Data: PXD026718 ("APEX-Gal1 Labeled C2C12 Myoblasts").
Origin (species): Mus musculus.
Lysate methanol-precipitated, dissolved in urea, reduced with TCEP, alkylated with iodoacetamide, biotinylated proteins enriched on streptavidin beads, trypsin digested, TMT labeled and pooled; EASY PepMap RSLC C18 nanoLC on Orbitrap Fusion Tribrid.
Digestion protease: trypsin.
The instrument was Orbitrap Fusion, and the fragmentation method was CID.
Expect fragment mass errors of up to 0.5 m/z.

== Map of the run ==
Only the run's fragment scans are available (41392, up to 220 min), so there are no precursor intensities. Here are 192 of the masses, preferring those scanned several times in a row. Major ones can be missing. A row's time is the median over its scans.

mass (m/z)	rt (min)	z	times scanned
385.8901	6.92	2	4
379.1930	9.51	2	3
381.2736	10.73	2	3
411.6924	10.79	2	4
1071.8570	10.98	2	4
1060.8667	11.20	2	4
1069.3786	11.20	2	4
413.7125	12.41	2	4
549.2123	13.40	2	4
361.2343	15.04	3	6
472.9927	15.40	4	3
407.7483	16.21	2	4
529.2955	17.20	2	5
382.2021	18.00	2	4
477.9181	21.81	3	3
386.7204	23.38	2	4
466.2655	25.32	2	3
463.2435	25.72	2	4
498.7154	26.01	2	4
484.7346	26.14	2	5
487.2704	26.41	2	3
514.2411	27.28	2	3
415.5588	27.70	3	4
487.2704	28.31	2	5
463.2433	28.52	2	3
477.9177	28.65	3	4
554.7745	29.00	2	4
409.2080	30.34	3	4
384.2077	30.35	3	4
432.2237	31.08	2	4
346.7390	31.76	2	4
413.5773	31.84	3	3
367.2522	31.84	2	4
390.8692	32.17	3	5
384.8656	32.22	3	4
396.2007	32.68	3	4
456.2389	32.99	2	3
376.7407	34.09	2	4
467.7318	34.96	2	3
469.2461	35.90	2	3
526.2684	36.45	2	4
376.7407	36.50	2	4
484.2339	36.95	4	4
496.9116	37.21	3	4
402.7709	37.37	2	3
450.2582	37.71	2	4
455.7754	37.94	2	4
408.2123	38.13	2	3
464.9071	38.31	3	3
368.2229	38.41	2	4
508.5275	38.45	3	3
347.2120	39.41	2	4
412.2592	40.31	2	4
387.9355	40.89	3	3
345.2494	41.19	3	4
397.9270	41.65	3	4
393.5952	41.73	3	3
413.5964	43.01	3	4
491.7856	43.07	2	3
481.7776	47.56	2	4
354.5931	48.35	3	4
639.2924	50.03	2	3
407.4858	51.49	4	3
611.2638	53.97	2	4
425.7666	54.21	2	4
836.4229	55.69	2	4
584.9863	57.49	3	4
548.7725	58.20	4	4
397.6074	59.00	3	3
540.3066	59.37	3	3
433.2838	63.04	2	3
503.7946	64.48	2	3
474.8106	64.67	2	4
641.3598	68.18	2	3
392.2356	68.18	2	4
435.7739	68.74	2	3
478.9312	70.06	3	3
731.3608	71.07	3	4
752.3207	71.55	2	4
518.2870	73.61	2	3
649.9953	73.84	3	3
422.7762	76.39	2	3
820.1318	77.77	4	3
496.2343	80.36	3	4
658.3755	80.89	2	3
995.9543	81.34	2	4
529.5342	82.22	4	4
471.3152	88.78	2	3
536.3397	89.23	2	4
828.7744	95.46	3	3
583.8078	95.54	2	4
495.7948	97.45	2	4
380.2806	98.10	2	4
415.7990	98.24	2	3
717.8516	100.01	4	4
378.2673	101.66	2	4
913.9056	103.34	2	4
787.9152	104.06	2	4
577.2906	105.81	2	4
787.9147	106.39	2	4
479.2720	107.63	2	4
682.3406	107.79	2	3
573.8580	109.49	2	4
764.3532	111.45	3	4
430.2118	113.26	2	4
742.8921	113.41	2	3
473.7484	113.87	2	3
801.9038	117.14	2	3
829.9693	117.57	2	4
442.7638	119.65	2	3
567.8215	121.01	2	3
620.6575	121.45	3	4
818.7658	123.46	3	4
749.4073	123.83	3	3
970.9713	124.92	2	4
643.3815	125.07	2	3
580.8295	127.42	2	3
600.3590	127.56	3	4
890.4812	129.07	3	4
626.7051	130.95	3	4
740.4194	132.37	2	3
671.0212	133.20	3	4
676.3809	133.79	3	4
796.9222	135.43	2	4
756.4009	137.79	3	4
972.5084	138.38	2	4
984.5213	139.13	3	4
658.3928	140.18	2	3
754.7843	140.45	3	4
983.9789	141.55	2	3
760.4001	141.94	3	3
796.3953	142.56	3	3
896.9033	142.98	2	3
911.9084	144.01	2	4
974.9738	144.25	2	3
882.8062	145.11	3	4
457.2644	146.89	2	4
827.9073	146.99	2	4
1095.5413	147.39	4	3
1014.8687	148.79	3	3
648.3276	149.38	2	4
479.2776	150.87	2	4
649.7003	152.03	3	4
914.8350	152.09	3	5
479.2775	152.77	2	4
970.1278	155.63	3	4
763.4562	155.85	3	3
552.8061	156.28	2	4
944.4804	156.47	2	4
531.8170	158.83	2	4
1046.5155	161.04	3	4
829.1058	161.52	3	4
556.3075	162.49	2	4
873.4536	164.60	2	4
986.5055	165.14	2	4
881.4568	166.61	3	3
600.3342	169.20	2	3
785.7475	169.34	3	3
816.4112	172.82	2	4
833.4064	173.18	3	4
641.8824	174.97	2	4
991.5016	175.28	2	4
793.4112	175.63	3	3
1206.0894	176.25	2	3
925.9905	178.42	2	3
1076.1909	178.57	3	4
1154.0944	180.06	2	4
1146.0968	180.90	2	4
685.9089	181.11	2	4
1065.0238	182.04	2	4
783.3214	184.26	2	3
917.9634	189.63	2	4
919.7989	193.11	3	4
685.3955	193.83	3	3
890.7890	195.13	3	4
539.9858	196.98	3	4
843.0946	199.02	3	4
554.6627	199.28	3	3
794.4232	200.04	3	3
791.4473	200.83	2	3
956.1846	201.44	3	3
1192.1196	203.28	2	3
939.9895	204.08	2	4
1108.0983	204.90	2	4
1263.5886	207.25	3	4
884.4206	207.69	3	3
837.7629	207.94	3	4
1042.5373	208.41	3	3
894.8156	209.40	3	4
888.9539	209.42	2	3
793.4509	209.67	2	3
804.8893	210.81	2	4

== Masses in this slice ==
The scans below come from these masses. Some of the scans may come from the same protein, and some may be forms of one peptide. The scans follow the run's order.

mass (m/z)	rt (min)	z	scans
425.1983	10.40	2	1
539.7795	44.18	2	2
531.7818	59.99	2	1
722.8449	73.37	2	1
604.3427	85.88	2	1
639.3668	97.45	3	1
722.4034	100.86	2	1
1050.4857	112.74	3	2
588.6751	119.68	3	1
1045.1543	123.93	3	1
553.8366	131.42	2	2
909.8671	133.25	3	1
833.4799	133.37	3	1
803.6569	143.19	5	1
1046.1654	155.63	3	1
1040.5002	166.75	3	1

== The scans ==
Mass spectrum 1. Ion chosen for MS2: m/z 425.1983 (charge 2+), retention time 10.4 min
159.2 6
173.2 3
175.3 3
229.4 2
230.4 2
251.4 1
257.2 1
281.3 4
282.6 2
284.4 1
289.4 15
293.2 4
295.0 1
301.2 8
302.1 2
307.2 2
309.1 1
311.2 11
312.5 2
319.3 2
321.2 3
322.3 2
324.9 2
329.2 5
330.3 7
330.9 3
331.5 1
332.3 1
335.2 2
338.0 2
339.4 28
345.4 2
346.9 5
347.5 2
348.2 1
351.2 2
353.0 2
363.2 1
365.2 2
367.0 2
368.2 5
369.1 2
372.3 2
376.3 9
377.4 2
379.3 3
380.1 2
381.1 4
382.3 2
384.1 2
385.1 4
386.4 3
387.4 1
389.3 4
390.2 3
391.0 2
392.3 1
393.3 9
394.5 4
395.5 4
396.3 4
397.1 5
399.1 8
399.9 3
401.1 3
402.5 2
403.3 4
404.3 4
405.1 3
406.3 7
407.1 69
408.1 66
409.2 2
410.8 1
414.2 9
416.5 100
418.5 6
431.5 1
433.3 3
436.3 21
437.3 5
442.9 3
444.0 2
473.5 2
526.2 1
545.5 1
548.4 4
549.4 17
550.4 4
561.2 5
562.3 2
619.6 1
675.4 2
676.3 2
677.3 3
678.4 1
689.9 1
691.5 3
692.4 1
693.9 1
Peptide candidates:
  GDQLM[Oxidation]NR	98%
Marked peaks: 175.3 = y1; 289.4 = y2; 436.3 = y3; 549.4 = y4; 339.4 = y5(2+); 173.2 = b2; 301.2 = b3; 414.2 = b4; 416.5 = precursor-H2O(2+); 437.3 = y3 13C; 550.4 = y4 13C

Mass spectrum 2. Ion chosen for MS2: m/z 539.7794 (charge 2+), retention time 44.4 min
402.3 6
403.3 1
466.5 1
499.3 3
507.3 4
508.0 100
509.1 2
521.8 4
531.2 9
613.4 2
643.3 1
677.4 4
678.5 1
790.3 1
Peptide candidates:
  [TMT6plex]-GDQLM[Oxidation]NR	90%
Marked peaks: 677.4 = y5; 402.3 = b2; 643.3 = b4; 403.3 = b2 13C; 678.5 = y5 13C

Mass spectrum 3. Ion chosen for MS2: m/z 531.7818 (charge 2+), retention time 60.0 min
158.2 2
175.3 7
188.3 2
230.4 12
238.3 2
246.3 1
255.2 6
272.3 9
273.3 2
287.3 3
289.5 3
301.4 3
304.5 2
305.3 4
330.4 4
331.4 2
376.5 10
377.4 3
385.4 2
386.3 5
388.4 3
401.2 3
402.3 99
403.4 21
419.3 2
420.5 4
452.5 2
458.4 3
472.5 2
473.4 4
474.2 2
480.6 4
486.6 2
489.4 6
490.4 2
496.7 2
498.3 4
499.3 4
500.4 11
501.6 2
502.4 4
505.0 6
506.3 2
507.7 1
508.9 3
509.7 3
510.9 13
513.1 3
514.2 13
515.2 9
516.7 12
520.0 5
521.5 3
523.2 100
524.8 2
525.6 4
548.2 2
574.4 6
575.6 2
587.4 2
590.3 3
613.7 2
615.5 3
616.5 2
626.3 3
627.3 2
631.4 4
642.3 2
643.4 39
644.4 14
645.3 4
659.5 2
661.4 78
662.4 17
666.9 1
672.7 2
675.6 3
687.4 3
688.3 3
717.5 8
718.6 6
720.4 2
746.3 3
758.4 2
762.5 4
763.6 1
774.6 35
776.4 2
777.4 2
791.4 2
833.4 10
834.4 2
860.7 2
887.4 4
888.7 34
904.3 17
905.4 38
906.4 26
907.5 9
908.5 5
Relative to scan 2, this peptide measures about 16.00 Da lighter. The peaks in common include scan 2's b2 and b4. Moved by the same mass: scan 2's y5 to 661.4.
Peptide candidates:
  [TMT6plex]-GDQLMNR	70%
Marked peaks: 175.3 = y1; 420.5 = y3; 661.4 = y5; 776.4 = y6; 287.3 = b1; 402.3 = b2; 643.4 = b4; 774.6 = b5; 888.7 = b6; 272.3 = y2-NH3; 502.4 = a3; 523.2 = precursor-H2O(2+); 403.4 = b2 13C; 644.4 = b4 13C; 662.4 = y5 13C

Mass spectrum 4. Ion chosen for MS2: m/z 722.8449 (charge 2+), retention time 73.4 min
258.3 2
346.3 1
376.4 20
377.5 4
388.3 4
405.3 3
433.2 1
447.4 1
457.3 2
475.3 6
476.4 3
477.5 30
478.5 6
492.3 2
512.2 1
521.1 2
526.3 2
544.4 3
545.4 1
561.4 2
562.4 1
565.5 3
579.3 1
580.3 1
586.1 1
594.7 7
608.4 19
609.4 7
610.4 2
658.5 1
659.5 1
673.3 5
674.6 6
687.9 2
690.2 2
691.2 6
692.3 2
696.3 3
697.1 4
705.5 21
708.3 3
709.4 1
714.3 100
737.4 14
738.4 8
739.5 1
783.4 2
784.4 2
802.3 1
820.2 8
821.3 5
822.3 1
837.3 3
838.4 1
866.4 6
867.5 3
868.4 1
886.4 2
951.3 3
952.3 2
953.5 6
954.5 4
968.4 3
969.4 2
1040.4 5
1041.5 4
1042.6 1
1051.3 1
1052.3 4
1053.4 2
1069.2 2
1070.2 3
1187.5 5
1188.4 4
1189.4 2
Peptide candidates:
  QEFSSEEMTK[TMT6plex]	99%
Marked peaks: 376.4 = y1; 608.4 = y3; 737.4 = y4; 866.4 = y5; 953.5 = y6; 1040.4 = y7; 1187.5 = y8; 405.3 = b3; 708.3 = b6; 837.3 = b7; 968.4 = b8; 1069.2 = b9; 388.3 = b3-NH3; 475.3 = b4-NH3; 691.2 = b6-NH3; 820.2 = b7-NH3; 951.3 = b8-NH3; 1052.3 = b9-NH3; 477.5 = y2 or y6(2+); 377.5 = y1 13C; 476.4 = b4-NH3 13C; 609.4 = y3 13C; 692.3 = b6-NH3 13C; 709.4 = b6 13C; 738.4 = y4 13C; 821.3 = b7-NH3 13C; 838.4 = b7 13C; 867.5 = y5 13C; 952.3 = b8-NH3 13C; 954.5 = y6 13C; 969.4 = b8 13C; 1053.4 = b9-NH3 13C; 1188.4 = y8 13C

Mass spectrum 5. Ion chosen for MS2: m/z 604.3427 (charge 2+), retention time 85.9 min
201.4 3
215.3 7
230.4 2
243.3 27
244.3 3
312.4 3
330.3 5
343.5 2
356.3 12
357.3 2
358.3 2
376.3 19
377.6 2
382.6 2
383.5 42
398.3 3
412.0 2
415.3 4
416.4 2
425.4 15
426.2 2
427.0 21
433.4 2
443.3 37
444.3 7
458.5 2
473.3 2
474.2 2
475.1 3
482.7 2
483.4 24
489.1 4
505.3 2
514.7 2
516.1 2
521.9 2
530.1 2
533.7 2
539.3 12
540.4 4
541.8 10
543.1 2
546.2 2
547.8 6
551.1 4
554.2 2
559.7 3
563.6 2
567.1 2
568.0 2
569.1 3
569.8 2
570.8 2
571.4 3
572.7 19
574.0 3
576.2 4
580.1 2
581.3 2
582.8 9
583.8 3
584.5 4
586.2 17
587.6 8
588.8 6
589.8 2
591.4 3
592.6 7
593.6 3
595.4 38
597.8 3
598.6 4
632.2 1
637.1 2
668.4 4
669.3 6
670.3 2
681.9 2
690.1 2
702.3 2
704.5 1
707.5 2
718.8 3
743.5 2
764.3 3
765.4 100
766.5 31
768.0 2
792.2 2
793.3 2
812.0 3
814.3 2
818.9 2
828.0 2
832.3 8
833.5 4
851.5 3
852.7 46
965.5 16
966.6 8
Peptide candidates:
  IEISPEYK[TMT6plex]	99%
Marked peaks: 376.3 = y1; 539.3 = y2; 668.4 = y3; 765.4 = y4; 383.5 = y4(2+); 852.7 = y5; 427.0 = y5(2+); 965.5 = y6; 483.4 = y6(2+); 243.3 = b2; 356.3 = b3; 443.3 = b4; 669.3 = b6; 832.3 = b7; 425.4 = b4-H2O; 215.3 = a2; 595.4 = precursor-H2O(2+); 357.3 = b3 13C; 426.2 = b4-H2O 13C; 444.3 = b4 13C; 670.3 = b6 13C; 766.5 = y4 13C; 833.5 = b7 13C; 966.6 = y6 13C

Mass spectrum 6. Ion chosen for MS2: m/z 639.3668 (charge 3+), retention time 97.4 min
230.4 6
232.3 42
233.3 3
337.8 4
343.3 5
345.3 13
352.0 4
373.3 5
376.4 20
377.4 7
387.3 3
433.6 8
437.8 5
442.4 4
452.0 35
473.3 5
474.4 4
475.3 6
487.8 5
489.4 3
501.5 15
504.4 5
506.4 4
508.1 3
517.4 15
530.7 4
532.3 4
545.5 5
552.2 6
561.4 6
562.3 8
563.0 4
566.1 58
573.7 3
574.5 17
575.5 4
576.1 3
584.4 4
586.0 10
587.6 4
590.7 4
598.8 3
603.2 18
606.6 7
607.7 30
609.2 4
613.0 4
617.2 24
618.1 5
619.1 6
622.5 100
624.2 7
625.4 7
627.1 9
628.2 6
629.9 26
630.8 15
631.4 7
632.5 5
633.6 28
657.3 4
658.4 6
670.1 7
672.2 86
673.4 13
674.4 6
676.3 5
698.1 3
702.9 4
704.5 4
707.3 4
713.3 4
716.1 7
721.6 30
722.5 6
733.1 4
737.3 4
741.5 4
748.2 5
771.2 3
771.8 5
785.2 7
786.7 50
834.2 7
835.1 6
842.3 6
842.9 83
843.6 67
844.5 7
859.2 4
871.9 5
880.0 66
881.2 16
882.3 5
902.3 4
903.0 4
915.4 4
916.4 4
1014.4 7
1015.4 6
Peptide candidates:
  [TMT6plex]-DK[TMT6plex]AEVELVVQDGR	99%
Marked peaks: 232.3 = y2; 475.3 = y4; 574.5 = y5; 607.7 = y11(2+); 345.3 = b1; 452.0 = b4(2+); 501.5 = b5(2+); 566.1 = b6(2+); 622.5 = b7(2+); 672.2 = b8(2+); 721.6 = b9(2+); 842.9 = b11(2+); 786.7 = y12(2+) or y7; 633.6 = precursor-H2O(3+); 575.5 = y5 13C

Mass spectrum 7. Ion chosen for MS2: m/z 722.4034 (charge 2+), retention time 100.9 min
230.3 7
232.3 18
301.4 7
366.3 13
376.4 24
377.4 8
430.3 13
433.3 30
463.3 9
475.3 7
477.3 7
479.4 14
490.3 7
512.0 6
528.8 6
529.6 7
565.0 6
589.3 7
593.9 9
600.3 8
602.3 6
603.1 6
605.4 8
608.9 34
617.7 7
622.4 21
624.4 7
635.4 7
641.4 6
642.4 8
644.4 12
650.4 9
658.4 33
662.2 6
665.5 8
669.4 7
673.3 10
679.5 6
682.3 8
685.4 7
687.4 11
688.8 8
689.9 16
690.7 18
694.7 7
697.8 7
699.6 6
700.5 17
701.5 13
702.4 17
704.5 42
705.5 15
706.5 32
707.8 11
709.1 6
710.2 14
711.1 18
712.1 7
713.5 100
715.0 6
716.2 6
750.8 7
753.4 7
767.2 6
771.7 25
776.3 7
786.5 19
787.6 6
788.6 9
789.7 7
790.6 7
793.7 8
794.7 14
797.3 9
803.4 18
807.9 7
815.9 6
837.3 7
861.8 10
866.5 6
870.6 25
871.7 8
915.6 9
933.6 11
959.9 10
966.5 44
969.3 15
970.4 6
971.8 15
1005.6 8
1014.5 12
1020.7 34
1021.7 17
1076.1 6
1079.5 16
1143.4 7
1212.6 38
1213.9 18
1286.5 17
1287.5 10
Peptide candidates:
  [TMT6plex]-AEVELVVQDGR	99%
Marked peaks: 232.3 = y2; 475.3 = y4; 673.3 = y6; 786.5 = y7; 915.6 = y8; 1014.5 = y9; 301.4 = b1; 430.3 = b2; 658.4 = b4; 771.7 = b5; 870.6 = b6; 1212.6 = b9; 753.4 = b5-H2O; 1079.5 = b8-H2O; 713.5 = precursor-H2O(2+); 787.6 = y7 13C; 871.7 = b6 13C

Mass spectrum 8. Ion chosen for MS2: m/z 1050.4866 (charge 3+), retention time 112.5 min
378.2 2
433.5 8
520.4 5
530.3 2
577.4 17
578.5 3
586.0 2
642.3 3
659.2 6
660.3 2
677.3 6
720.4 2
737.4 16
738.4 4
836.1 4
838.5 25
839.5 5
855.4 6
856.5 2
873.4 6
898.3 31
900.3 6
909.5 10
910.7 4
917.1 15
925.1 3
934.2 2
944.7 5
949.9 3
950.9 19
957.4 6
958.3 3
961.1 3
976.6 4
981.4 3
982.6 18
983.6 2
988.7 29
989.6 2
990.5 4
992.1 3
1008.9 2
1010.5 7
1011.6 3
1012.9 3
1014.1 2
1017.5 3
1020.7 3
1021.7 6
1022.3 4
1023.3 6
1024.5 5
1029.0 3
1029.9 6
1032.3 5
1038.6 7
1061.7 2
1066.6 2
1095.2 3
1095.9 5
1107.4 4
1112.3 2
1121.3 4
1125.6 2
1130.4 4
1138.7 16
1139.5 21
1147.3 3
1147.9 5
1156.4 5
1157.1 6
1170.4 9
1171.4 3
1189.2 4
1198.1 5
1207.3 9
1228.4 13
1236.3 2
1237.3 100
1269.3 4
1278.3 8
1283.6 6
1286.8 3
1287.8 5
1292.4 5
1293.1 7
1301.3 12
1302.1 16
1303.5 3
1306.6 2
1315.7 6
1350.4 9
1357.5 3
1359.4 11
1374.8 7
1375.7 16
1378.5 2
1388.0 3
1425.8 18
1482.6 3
Peptide candidates:
  SVLTM[Oxidation]EPVSFENEHSYLC[Carbamidomethyl]TATC[Carbamidomethyl]GSGK[TMT6plex]	99%
Marked peaks: 520.4 = y3; 577.4 = y4; 737.4 = y5; 838.5 = y6; 909.5 = y7; 1010.5 = y8; 1170.4 = y9; 1283.6 = y10; 836.1 = y13(2+); 1139.5 = y18(2+); 1237.3 = y20(2+); 1302.1 = y21(2+); 917.1 = y22(3+); 1425.8 = y23(2+); 950.9 = y23(3+); 988.7 = y24(3+); 677.3 = b6; 873.4 = b8; 990.5 = b17(2+); 1207.3 = b21(2+); 1359.4 = b24(2+); 720.4 = y5-NH3; 1278.3 = b22-H2O(2+); 1350.4 = b24-H2O(2+); 578.5 = y4 13C; 738.4 = y5 13C; 839.5 = y6 13C; 1011.6 = y8 13C; 1171.4 = y9 13C

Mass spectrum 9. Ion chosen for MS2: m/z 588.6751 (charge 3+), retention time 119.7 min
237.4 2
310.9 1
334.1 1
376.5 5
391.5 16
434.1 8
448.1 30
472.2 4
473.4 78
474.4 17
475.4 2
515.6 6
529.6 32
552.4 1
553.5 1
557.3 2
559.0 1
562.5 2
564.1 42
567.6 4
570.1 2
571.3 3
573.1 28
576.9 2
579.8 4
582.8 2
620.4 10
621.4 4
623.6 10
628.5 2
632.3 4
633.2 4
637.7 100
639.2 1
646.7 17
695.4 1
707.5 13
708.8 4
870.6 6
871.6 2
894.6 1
Peptide candidates:
  [TMT6plex]-SIHVDIYSFPK[TMT6plex]	99%
Marked peaks: 376.5 = y1; 473.4 = y2; 620.4 = y3; 707.5 = y4; 870.6 = y5; 567.6 = b3; 391.5 = b5(2+); 894.6 = b6; 448.1 = b6(2+); 529.6 = b7(2+); 573.1 = b8(2+); 646.7 = b9(2+); 564.1 = b8-H2O(2+); 637.7 = b9-H2O(2+); 474.4 = y2 13C; 621.4 = y3 13C; 871.6 = y5 13C

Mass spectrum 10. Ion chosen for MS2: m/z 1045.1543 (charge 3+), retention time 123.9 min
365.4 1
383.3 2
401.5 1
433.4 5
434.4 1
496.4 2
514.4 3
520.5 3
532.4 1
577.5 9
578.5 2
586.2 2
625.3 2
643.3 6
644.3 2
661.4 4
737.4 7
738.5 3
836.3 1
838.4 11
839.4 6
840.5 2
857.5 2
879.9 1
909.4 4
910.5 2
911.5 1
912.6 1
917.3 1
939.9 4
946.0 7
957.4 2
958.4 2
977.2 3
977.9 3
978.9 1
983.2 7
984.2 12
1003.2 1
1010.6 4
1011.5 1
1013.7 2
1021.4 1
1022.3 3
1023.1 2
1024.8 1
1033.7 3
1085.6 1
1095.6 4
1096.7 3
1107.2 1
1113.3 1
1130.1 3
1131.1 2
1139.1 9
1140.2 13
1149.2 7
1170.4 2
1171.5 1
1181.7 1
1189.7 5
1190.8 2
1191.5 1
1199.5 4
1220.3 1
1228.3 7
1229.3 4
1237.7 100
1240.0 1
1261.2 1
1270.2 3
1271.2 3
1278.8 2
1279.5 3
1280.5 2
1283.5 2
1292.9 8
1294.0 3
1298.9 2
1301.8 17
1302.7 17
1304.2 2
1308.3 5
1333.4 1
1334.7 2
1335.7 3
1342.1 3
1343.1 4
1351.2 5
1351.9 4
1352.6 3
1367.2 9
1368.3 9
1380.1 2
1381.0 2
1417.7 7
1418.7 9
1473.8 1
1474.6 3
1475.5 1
Against scan 8, this peptide measures about 16.00 Da lighter. Shared peaks include scan 8's y3, y4, y5, y6, y7, y8, y18(2+) and y21(2+). Moved by the same mass, divided by the ion's charge: scan 8's b6 to 661.4, b8 to 857.5, b24(2+) to 1351.2, y23(2+) to 1417.7.
Peptide candidates:
  SVLTMEPVSFENEHSYLC[Carbamidomethyl]TATC[Carbamidomethyl]GSGK[TMT6plex]	99%
Marked peaks: 433.4 = y2; 520.5 = y3; 577.5 = y4; 737.4 = y5; 838.4 = y6; 909.4 = y7; 1010.6 = y8; 1022.3 = y16(2+); 1095.6 = y17(2+); 1139.1 = y18(2+); 1301.8 = y21(2+); 1367.2 = y22(2+); 1417.7 = y23(2+); 661.4 = b6; 857.5 = b8; 1334.7 = b12; 1351.2 = b24(2+); 514.4 = b5-H2O; 643.3 = b6-H2O; 434.4 = y2 13C; 578.5 = y4 13C; 644.3 = b6-H2O 13C; 738.5 = y5 13C; 910.5 = y7 13C; 1011.5 = y8 13C

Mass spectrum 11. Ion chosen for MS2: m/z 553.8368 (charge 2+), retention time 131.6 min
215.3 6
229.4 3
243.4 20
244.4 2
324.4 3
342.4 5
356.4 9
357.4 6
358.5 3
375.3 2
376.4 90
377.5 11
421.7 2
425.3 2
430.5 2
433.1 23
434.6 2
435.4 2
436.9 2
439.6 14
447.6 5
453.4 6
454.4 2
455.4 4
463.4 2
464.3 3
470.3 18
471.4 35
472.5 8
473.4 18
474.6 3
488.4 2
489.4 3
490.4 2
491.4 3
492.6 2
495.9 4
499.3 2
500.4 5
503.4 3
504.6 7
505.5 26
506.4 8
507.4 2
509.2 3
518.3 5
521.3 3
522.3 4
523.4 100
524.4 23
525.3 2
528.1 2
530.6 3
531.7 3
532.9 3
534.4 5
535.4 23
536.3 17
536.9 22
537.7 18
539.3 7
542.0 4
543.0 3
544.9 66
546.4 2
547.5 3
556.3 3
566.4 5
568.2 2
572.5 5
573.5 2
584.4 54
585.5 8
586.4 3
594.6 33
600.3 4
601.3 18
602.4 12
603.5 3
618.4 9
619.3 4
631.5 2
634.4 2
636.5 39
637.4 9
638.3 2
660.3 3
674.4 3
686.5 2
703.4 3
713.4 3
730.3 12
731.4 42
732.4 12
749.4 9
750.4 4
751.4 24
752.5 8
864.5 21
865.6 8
Peptide candidates:
  LEIDLFK[TMT6plex]	95%
Marked peaks: 376.4 = y1; 523.4 = y2; 636.5 = y3; 751.4 = y4; 864.5 = y5; 433.1 = y5(2+); 243.4 = b2; 356.4 = b3; 471.4 = b4; 584.4 = b5; 731.4 = b6; 505.5 = y2-H2O; 618.4 = y3-H2O; 453.4 = b4-H2O; 566.4 = b5-H2O; 713.4 = b6-H2O; 544.9 = precursor-H2O(2+); 377.5 = y1 13C; 454.4 = b4-H2O 13C; 472.5 = b4 13C; 506.4 = y2-H2O 13C; 524.4 = y2 13C; 585.5 = b5 13C; 619.3 = y3-H2O 13C; 637.4 = y3 13C; 732.4 = b6 13C; 752.5 = y4 13C; 865.6 = y5 13C

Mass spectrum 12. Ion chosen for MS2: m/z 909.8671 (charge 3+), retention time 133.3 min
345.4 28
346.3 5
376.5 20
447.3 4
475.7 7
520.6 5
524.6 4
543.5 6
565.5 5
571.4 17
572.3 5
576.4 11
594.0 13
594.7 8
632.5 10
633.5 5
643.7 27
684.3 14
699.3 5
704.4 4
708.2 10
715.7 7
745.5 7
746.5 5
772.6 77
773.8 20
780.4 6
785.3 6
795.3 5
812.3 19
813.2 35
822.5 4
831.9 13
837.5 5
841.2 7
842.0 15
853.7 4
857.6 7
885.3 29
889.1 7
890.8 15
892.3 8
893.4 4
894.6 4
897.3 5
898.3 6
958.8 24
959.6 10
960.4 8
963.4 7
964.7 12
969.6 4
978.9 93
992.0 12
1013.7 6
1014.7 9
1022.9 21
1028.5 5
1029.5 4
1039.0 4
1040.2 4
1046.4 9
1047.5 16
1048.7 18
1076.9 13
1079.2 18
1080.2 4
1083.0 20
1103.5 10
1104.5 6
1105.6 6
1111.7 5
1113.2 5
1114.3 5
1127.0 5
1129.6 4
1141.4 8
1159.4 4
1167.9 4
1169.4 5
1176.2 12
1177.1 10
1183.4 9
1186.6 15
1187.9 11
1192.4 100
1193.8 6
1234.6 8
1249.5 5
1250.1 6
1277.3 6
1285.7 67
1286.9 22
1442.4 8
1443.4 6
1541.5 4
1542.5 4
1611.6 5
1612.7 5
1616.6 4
Peptide candidates:
  [TMT6plex]-DPEIQFSGPLEVGK[TMT6plex]PVTVK[TMT6plex]	99%
Marked peaks: 376.5 = y1; 576.4 = y3; 772.6 = y5; 1186.6 = y7; 594.0 = y7(2+); 1285.7 = y8; 643.7 = y8(2+); 708.2 = y9(2+); 813.2 = y11(2+); 842.0 = y12(2+); 885.3 = y13(2+); 958.8 = y14(2+); 1022.9 = y15(2+); 1079.2 = y16(2+); 1192.4 = y18(2+); 345.4 = b1; 571.4 = b3; 684.3 = b4; 812.3 = b5; 1046.4 = b7; 1103.5 = b8; 978.9 = b14(2+); 1076.9 = b16(2+); 1111.7 = y6-H2O; 1028.5 = b7-H2O; 572.3 = b3 13C; 1104.5 = b8 13C

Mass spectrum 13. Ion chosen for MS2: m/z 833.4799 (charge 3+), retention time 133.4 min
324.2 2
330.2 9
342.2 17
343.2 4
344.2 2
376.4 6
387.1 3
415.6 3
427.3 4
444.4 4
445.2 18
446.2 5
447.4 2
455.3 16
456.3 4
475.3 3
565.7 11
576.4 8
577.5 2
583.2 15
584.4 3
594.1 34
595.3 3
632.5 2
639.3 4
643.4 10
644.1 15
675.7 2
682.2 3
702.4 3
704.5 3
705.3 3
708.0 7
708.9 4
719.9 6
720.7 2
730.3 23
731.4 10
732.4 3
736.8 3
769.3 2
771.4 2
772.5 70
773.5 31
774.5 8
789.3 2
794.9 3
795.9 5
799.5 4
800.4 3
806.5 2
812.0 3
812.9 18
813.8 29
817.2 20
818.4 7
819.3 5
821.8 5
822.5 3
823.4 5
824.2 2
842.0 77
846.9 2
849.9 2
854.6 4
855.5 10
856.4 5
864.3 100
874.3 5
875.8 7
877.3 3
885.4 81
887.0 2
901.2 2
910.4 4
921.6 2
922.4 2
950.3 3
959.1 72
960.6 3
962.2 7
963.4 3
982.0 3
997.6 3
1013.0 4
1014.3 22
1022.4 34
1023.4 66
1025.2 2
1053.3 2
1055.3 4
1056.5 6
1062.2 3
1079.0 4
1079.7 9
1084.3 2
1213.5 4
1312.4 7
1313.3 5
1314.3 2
Relative to scan 12, this peptide measures about 229.16 Da lighter. Recurring here: scan 12's y5, y7(2+), y8(2+), y11(2+), y12(2+), y13(2+), y14(2+) and y15(2+). Shifted by that mass: that scan's b3 to 342.2, b4 to 455.3, b5 to 583.2, b7 to 817.2, b8 to 874.3.
Peptide candidates:
  DPEIQFSGPLEVGK[TMT6plex]PVTVK[TMT6plex]	99%
Marked peaks: 376.4 = y1; 475.3 = y2; 576.4 = y3; 772.5 = y5; 565.7 = y6(2+); 594.1 = y7(2+); 643.4 = y8(2+); 812.9 = y11(2+); 842.0 = y12(2+); 885.4 = y13(2+); 959.1 = y14(2+); 1022.4 = y15(2+); 342.2 = b3; 455.3 = b4; 583.2 = b5; 730.3 = b6; 817.2 = b7; 874.3 = b8; 1213.5 = b11; 864.3 = b14(2+); 456.3 = b4 13C; 577.5 = y3 13C; 584.4 = b5 13C; 731.4 = b6 13C; 773.5 = y5 13C; 818.4 = b7 13C

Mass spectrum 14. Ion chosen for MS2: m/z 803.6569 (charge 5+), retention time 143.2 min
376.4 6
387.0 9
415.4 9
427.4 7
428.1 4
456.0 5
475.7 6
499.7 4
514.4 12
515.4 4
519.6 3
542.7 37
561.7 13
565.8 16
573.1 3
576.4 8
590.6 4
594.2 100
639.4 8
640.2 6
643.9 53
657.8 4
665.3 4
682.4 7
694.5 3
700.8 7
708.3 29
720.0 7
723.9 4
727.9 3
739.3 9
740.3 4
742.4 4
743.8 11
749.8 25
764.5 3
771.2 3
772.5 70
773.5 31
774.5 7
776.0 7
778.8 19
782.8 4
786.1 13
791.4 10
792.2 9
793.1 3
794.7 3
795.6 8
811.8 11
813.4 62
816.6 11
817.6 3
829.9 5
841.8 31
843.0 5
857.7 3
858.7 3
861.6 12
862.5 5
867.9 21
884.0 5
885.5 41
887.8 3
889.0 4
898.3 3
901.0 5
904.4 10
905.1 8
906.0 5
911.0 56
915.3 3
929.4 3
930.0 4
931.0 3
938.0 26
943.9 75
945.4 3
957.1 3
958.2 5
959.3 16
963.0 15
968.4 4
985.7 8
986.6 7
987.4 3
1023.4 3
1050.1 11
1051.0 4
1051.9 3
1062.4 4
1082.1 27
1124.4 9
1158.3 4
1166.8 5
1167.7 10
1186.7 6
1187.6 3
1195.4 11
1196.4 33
Against scan 12, the neutral mass is about 1286.67 Da heavier. Recurring here: scan 12's y3, y5, y7(2+), y9(2+), y11(2+) and y12(2+).
Peptide candidates:
  SIHVDIYSFPK[TMT6plex]DPEIQFSGPLEVGK[TMT6plex]PVTVK[TMT6plex]	99%
Marked peaks: 576.4 = y3; 772.5 = y5; 387.0 = y5(2+); 594.2 = y7(2+); 708.3 = y9(2+); 813.4 = y11(2+); 841.8 = y12(2+); 665.3 = b6; 915.3 = b8; 1062.4 = b9; 816.6 = b12(2+); 1050.1 = b16(2+); 778.8 = b18(3+); 943.9 = b23(3+); 773.5 = y5 13C

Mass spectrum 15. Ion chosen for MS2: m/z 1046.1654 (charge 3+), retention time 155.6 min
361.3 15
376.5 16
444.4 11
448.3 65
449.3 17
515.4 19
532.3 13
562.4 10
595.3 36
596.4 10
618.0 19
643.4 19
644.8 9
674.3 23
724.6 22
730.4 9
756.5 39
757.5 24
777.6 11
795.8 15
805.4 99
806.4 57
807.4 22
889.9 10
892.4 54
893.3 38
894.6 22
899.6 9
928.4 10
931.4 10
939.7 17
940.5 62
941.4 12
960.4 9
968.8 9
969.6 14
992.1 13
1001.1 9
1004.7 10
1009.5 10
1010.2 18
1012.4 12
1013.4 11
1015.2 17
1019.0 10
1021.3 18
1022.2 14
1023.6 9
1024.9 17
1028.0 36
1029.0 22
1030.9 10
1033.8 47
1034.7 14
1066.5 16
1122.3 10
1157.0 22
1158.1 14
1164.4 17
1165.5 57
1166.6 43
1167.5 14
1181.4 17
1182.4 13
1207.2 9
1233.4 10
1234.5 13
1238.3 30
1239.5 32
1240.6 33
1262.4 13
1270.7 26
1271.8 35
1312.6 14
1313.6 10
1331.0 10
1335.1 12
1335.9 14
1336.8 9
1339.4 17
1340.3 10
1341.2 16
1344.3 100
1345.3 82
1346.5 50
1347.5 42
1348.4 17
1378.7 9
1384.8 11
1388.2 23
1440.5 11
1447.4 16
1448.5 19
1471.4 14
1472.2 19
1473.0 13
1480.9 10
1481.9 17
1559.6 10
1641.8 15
Peptide candidates:
  [TMT6plex]-TIAQIGDSM[Oxidation]ALTC[Carbamidomethyl]STTGC[Carbamidomethyl]ESPLFSWR picked at isotope +2	99%
Marked peaks: 361.3 = y2; 448.3 = y3; 595.3 = y4; 805.4 = y6; 892.4 = y7; 1021.3 = y8; 1181.4 = y9; 1238.3 = y10; 1339.4 = y11; 1440.5 = y12; 444.4 = b2; 515.4 = b3; 643.4 = b4; 756.5 = b5; 928.4 = b7; 1122.3 = b19(2+); 1165.5 = b20(2+); 1270.7 = b22(2+); 1344.3 = b23(2+); 1480.9 = b25(2+); 449.3 = y3 13C; 596.4 = y4 13C; 757.5 = b5 13C; 806.4 = y6 13C; 893.3 = y7 13C; 1022.2 = y8 13C; 1182.4 = y9 13C; 1340.3 = y11 13C

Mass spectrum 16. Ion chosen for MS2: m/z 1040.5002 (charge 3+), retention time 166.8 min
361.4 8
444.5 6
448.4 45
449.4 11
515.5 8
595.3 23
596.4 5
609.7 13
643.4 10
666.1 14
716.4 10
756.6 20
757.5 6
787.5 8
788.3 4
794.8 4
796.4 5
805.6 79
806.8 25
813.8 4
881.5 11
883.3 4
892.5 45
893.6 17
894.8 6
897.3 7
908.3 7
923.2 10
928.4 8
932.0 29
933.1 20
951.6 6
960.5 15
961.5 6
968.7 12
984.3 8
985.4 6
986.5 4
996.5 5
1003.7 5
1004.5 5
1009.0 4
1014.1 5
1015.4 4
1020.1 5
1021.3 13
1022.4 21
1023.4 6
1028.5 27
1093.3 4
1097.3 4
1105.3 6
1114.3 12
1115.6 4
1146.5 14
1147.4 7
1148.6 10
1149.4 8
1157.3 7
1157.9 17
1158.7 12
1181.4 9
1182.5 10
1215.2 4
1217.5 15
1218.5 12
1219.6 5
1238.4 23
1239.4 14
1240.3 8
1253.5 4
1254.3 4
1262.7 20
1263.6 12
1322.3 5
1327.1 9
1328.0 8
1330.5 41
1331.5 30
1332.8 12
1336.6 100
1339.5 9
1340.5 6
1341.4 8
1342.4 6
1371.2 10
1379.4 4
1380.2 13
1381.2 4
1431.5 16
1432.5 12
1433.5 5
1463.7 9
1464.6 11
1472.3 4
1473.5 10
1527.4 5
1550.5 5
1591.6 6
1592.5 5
Peptide candidates:
  [TMT6plex]-TIAQIGDSMALTC[Carbamidomethyl]STTGC[Carbamidomethyl]ESPLFSWR picked at isotope +1	99%
Marked peaks: 448.4 = y3; 595.3 = y4; 805.6 = y6; 892.5 = y7; 1021.3 = y8; 1181.4 = y9; 1339.5 = y11; 951.6 = y16(2+); 1182.5 = y21(2+); 643.4 = b4; 756.6 = b5; 928.4 = b7; 1015.4 = b8; 1146.5 = b9; 1217.5 = b10; 1330.5 = b11; 1431.5 = b12; 1591.6 = b13; 1114.3 = b19(2+); 1157.9 = b20(2+); 1262.7 = b22(2+); 1336.6 = b23(2+); 1004.5 = y8-NH3; 881.5 = b15-H2O(2+); 932.0 = b16-H2O(2+); 960.5 = b17-H2O(2+); 1148.6 = b20-H2O(2+); 1253.5 = b22-H2O(2+); 1327.1 = b23-H2O(2+); 1463.7 = b25-H2O(2+); 1238.4 = y10 or y22(2+); 449.4 = y3 13C; 596.4 = y4 13C; 757.5 = b5 13C; 893.6 = y7 13C; 1147.4 = b9 13C; 1218.5 = b10 13C; 1331.5 = b11 13C; 1340.5 = y11 13C; 1432.5 = b12 13C; 1592.5 = b13 13C

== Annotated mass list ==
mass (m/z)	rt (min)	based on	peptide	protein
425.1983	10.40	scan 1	GDQLM[Oxidation]NR	Vcam1
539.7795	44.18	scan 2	[TMT6plex]-GDQLM[Oxidation]NR	Vcam1
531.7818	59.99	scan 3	[TMT6plex]-GDQLMNR (uncertain)	Vcam1, if the peptide is right
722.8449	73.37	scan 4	QEFSSEEMTK[TMT6plex]	Vcam1
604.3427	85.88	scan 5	IEISPEYK[TMT6plex]	Vcam1
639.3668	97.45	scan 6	[TMT6plex]-DK[TMT6plex]AEVELVVQDGR	a variant or close relative of Vcam1
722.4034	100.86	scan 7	[TMT6plex]-AEVELVVQDGR	a variant or close relative of Vcam1
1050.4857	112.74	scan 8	SVLTM[Oxidation]EPVSFENEHSYLC[Carbamidomethyl]TATC[Carbamidomethyl]GSGK[TMT6plex]	Vcam1
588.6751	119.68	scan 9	[TMT6plex]-SIHVDIYSFPK[TMT6plex]	Vcam1
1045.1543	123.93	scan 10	SVLTMEPVSFENEHSYLC[Carbamidomethyl]TATC[Carbamidomethyl]GSGK[TMT6plex]	Vcam1
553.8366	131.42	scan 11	LEIDLFK[TMT6plex]	Vcam1
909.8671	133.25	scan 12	[TMT6plex]-DPEIQFSGPLEVGK[TMT6plex]PVTVK[TMT6plex]	Vcam1
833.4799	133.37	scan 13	DPEIQFSGPLEVGK[TMT6plex]PVTVK[TMT6plex]	Vcam1
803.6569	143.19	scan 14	SIHVDIYSFPK[TMT6plex]DPEIQFSGPLEVGK[TMT6plex]PVTVK[TMT6plex]	Vcam1
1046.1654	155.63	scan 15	[TMT6plex]-TIAQIGDSM[Oxidation]ALTC[Carbamidomethyl]STTGC[Carbamidomethyl]ESPLFSWR picked at isotope +2	Vcam1
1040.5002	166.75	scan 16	[TMT6plex]-TIAQIGDSMALTC[Carbamidomethyl]STTGC[Carbamidomethyl]ESPLFSWR picked at isotope +1	Vcam1

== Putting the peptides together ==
- Scans 1, 2, 4, 5, 6, 7, 8, 9, 10, 11, 12, 13, 14, 15 and 16: 11 peptides of Vascular cell adhesion protein 1 (Vcam1, P29533) or of its close relatives. Scan 3 may belong here too.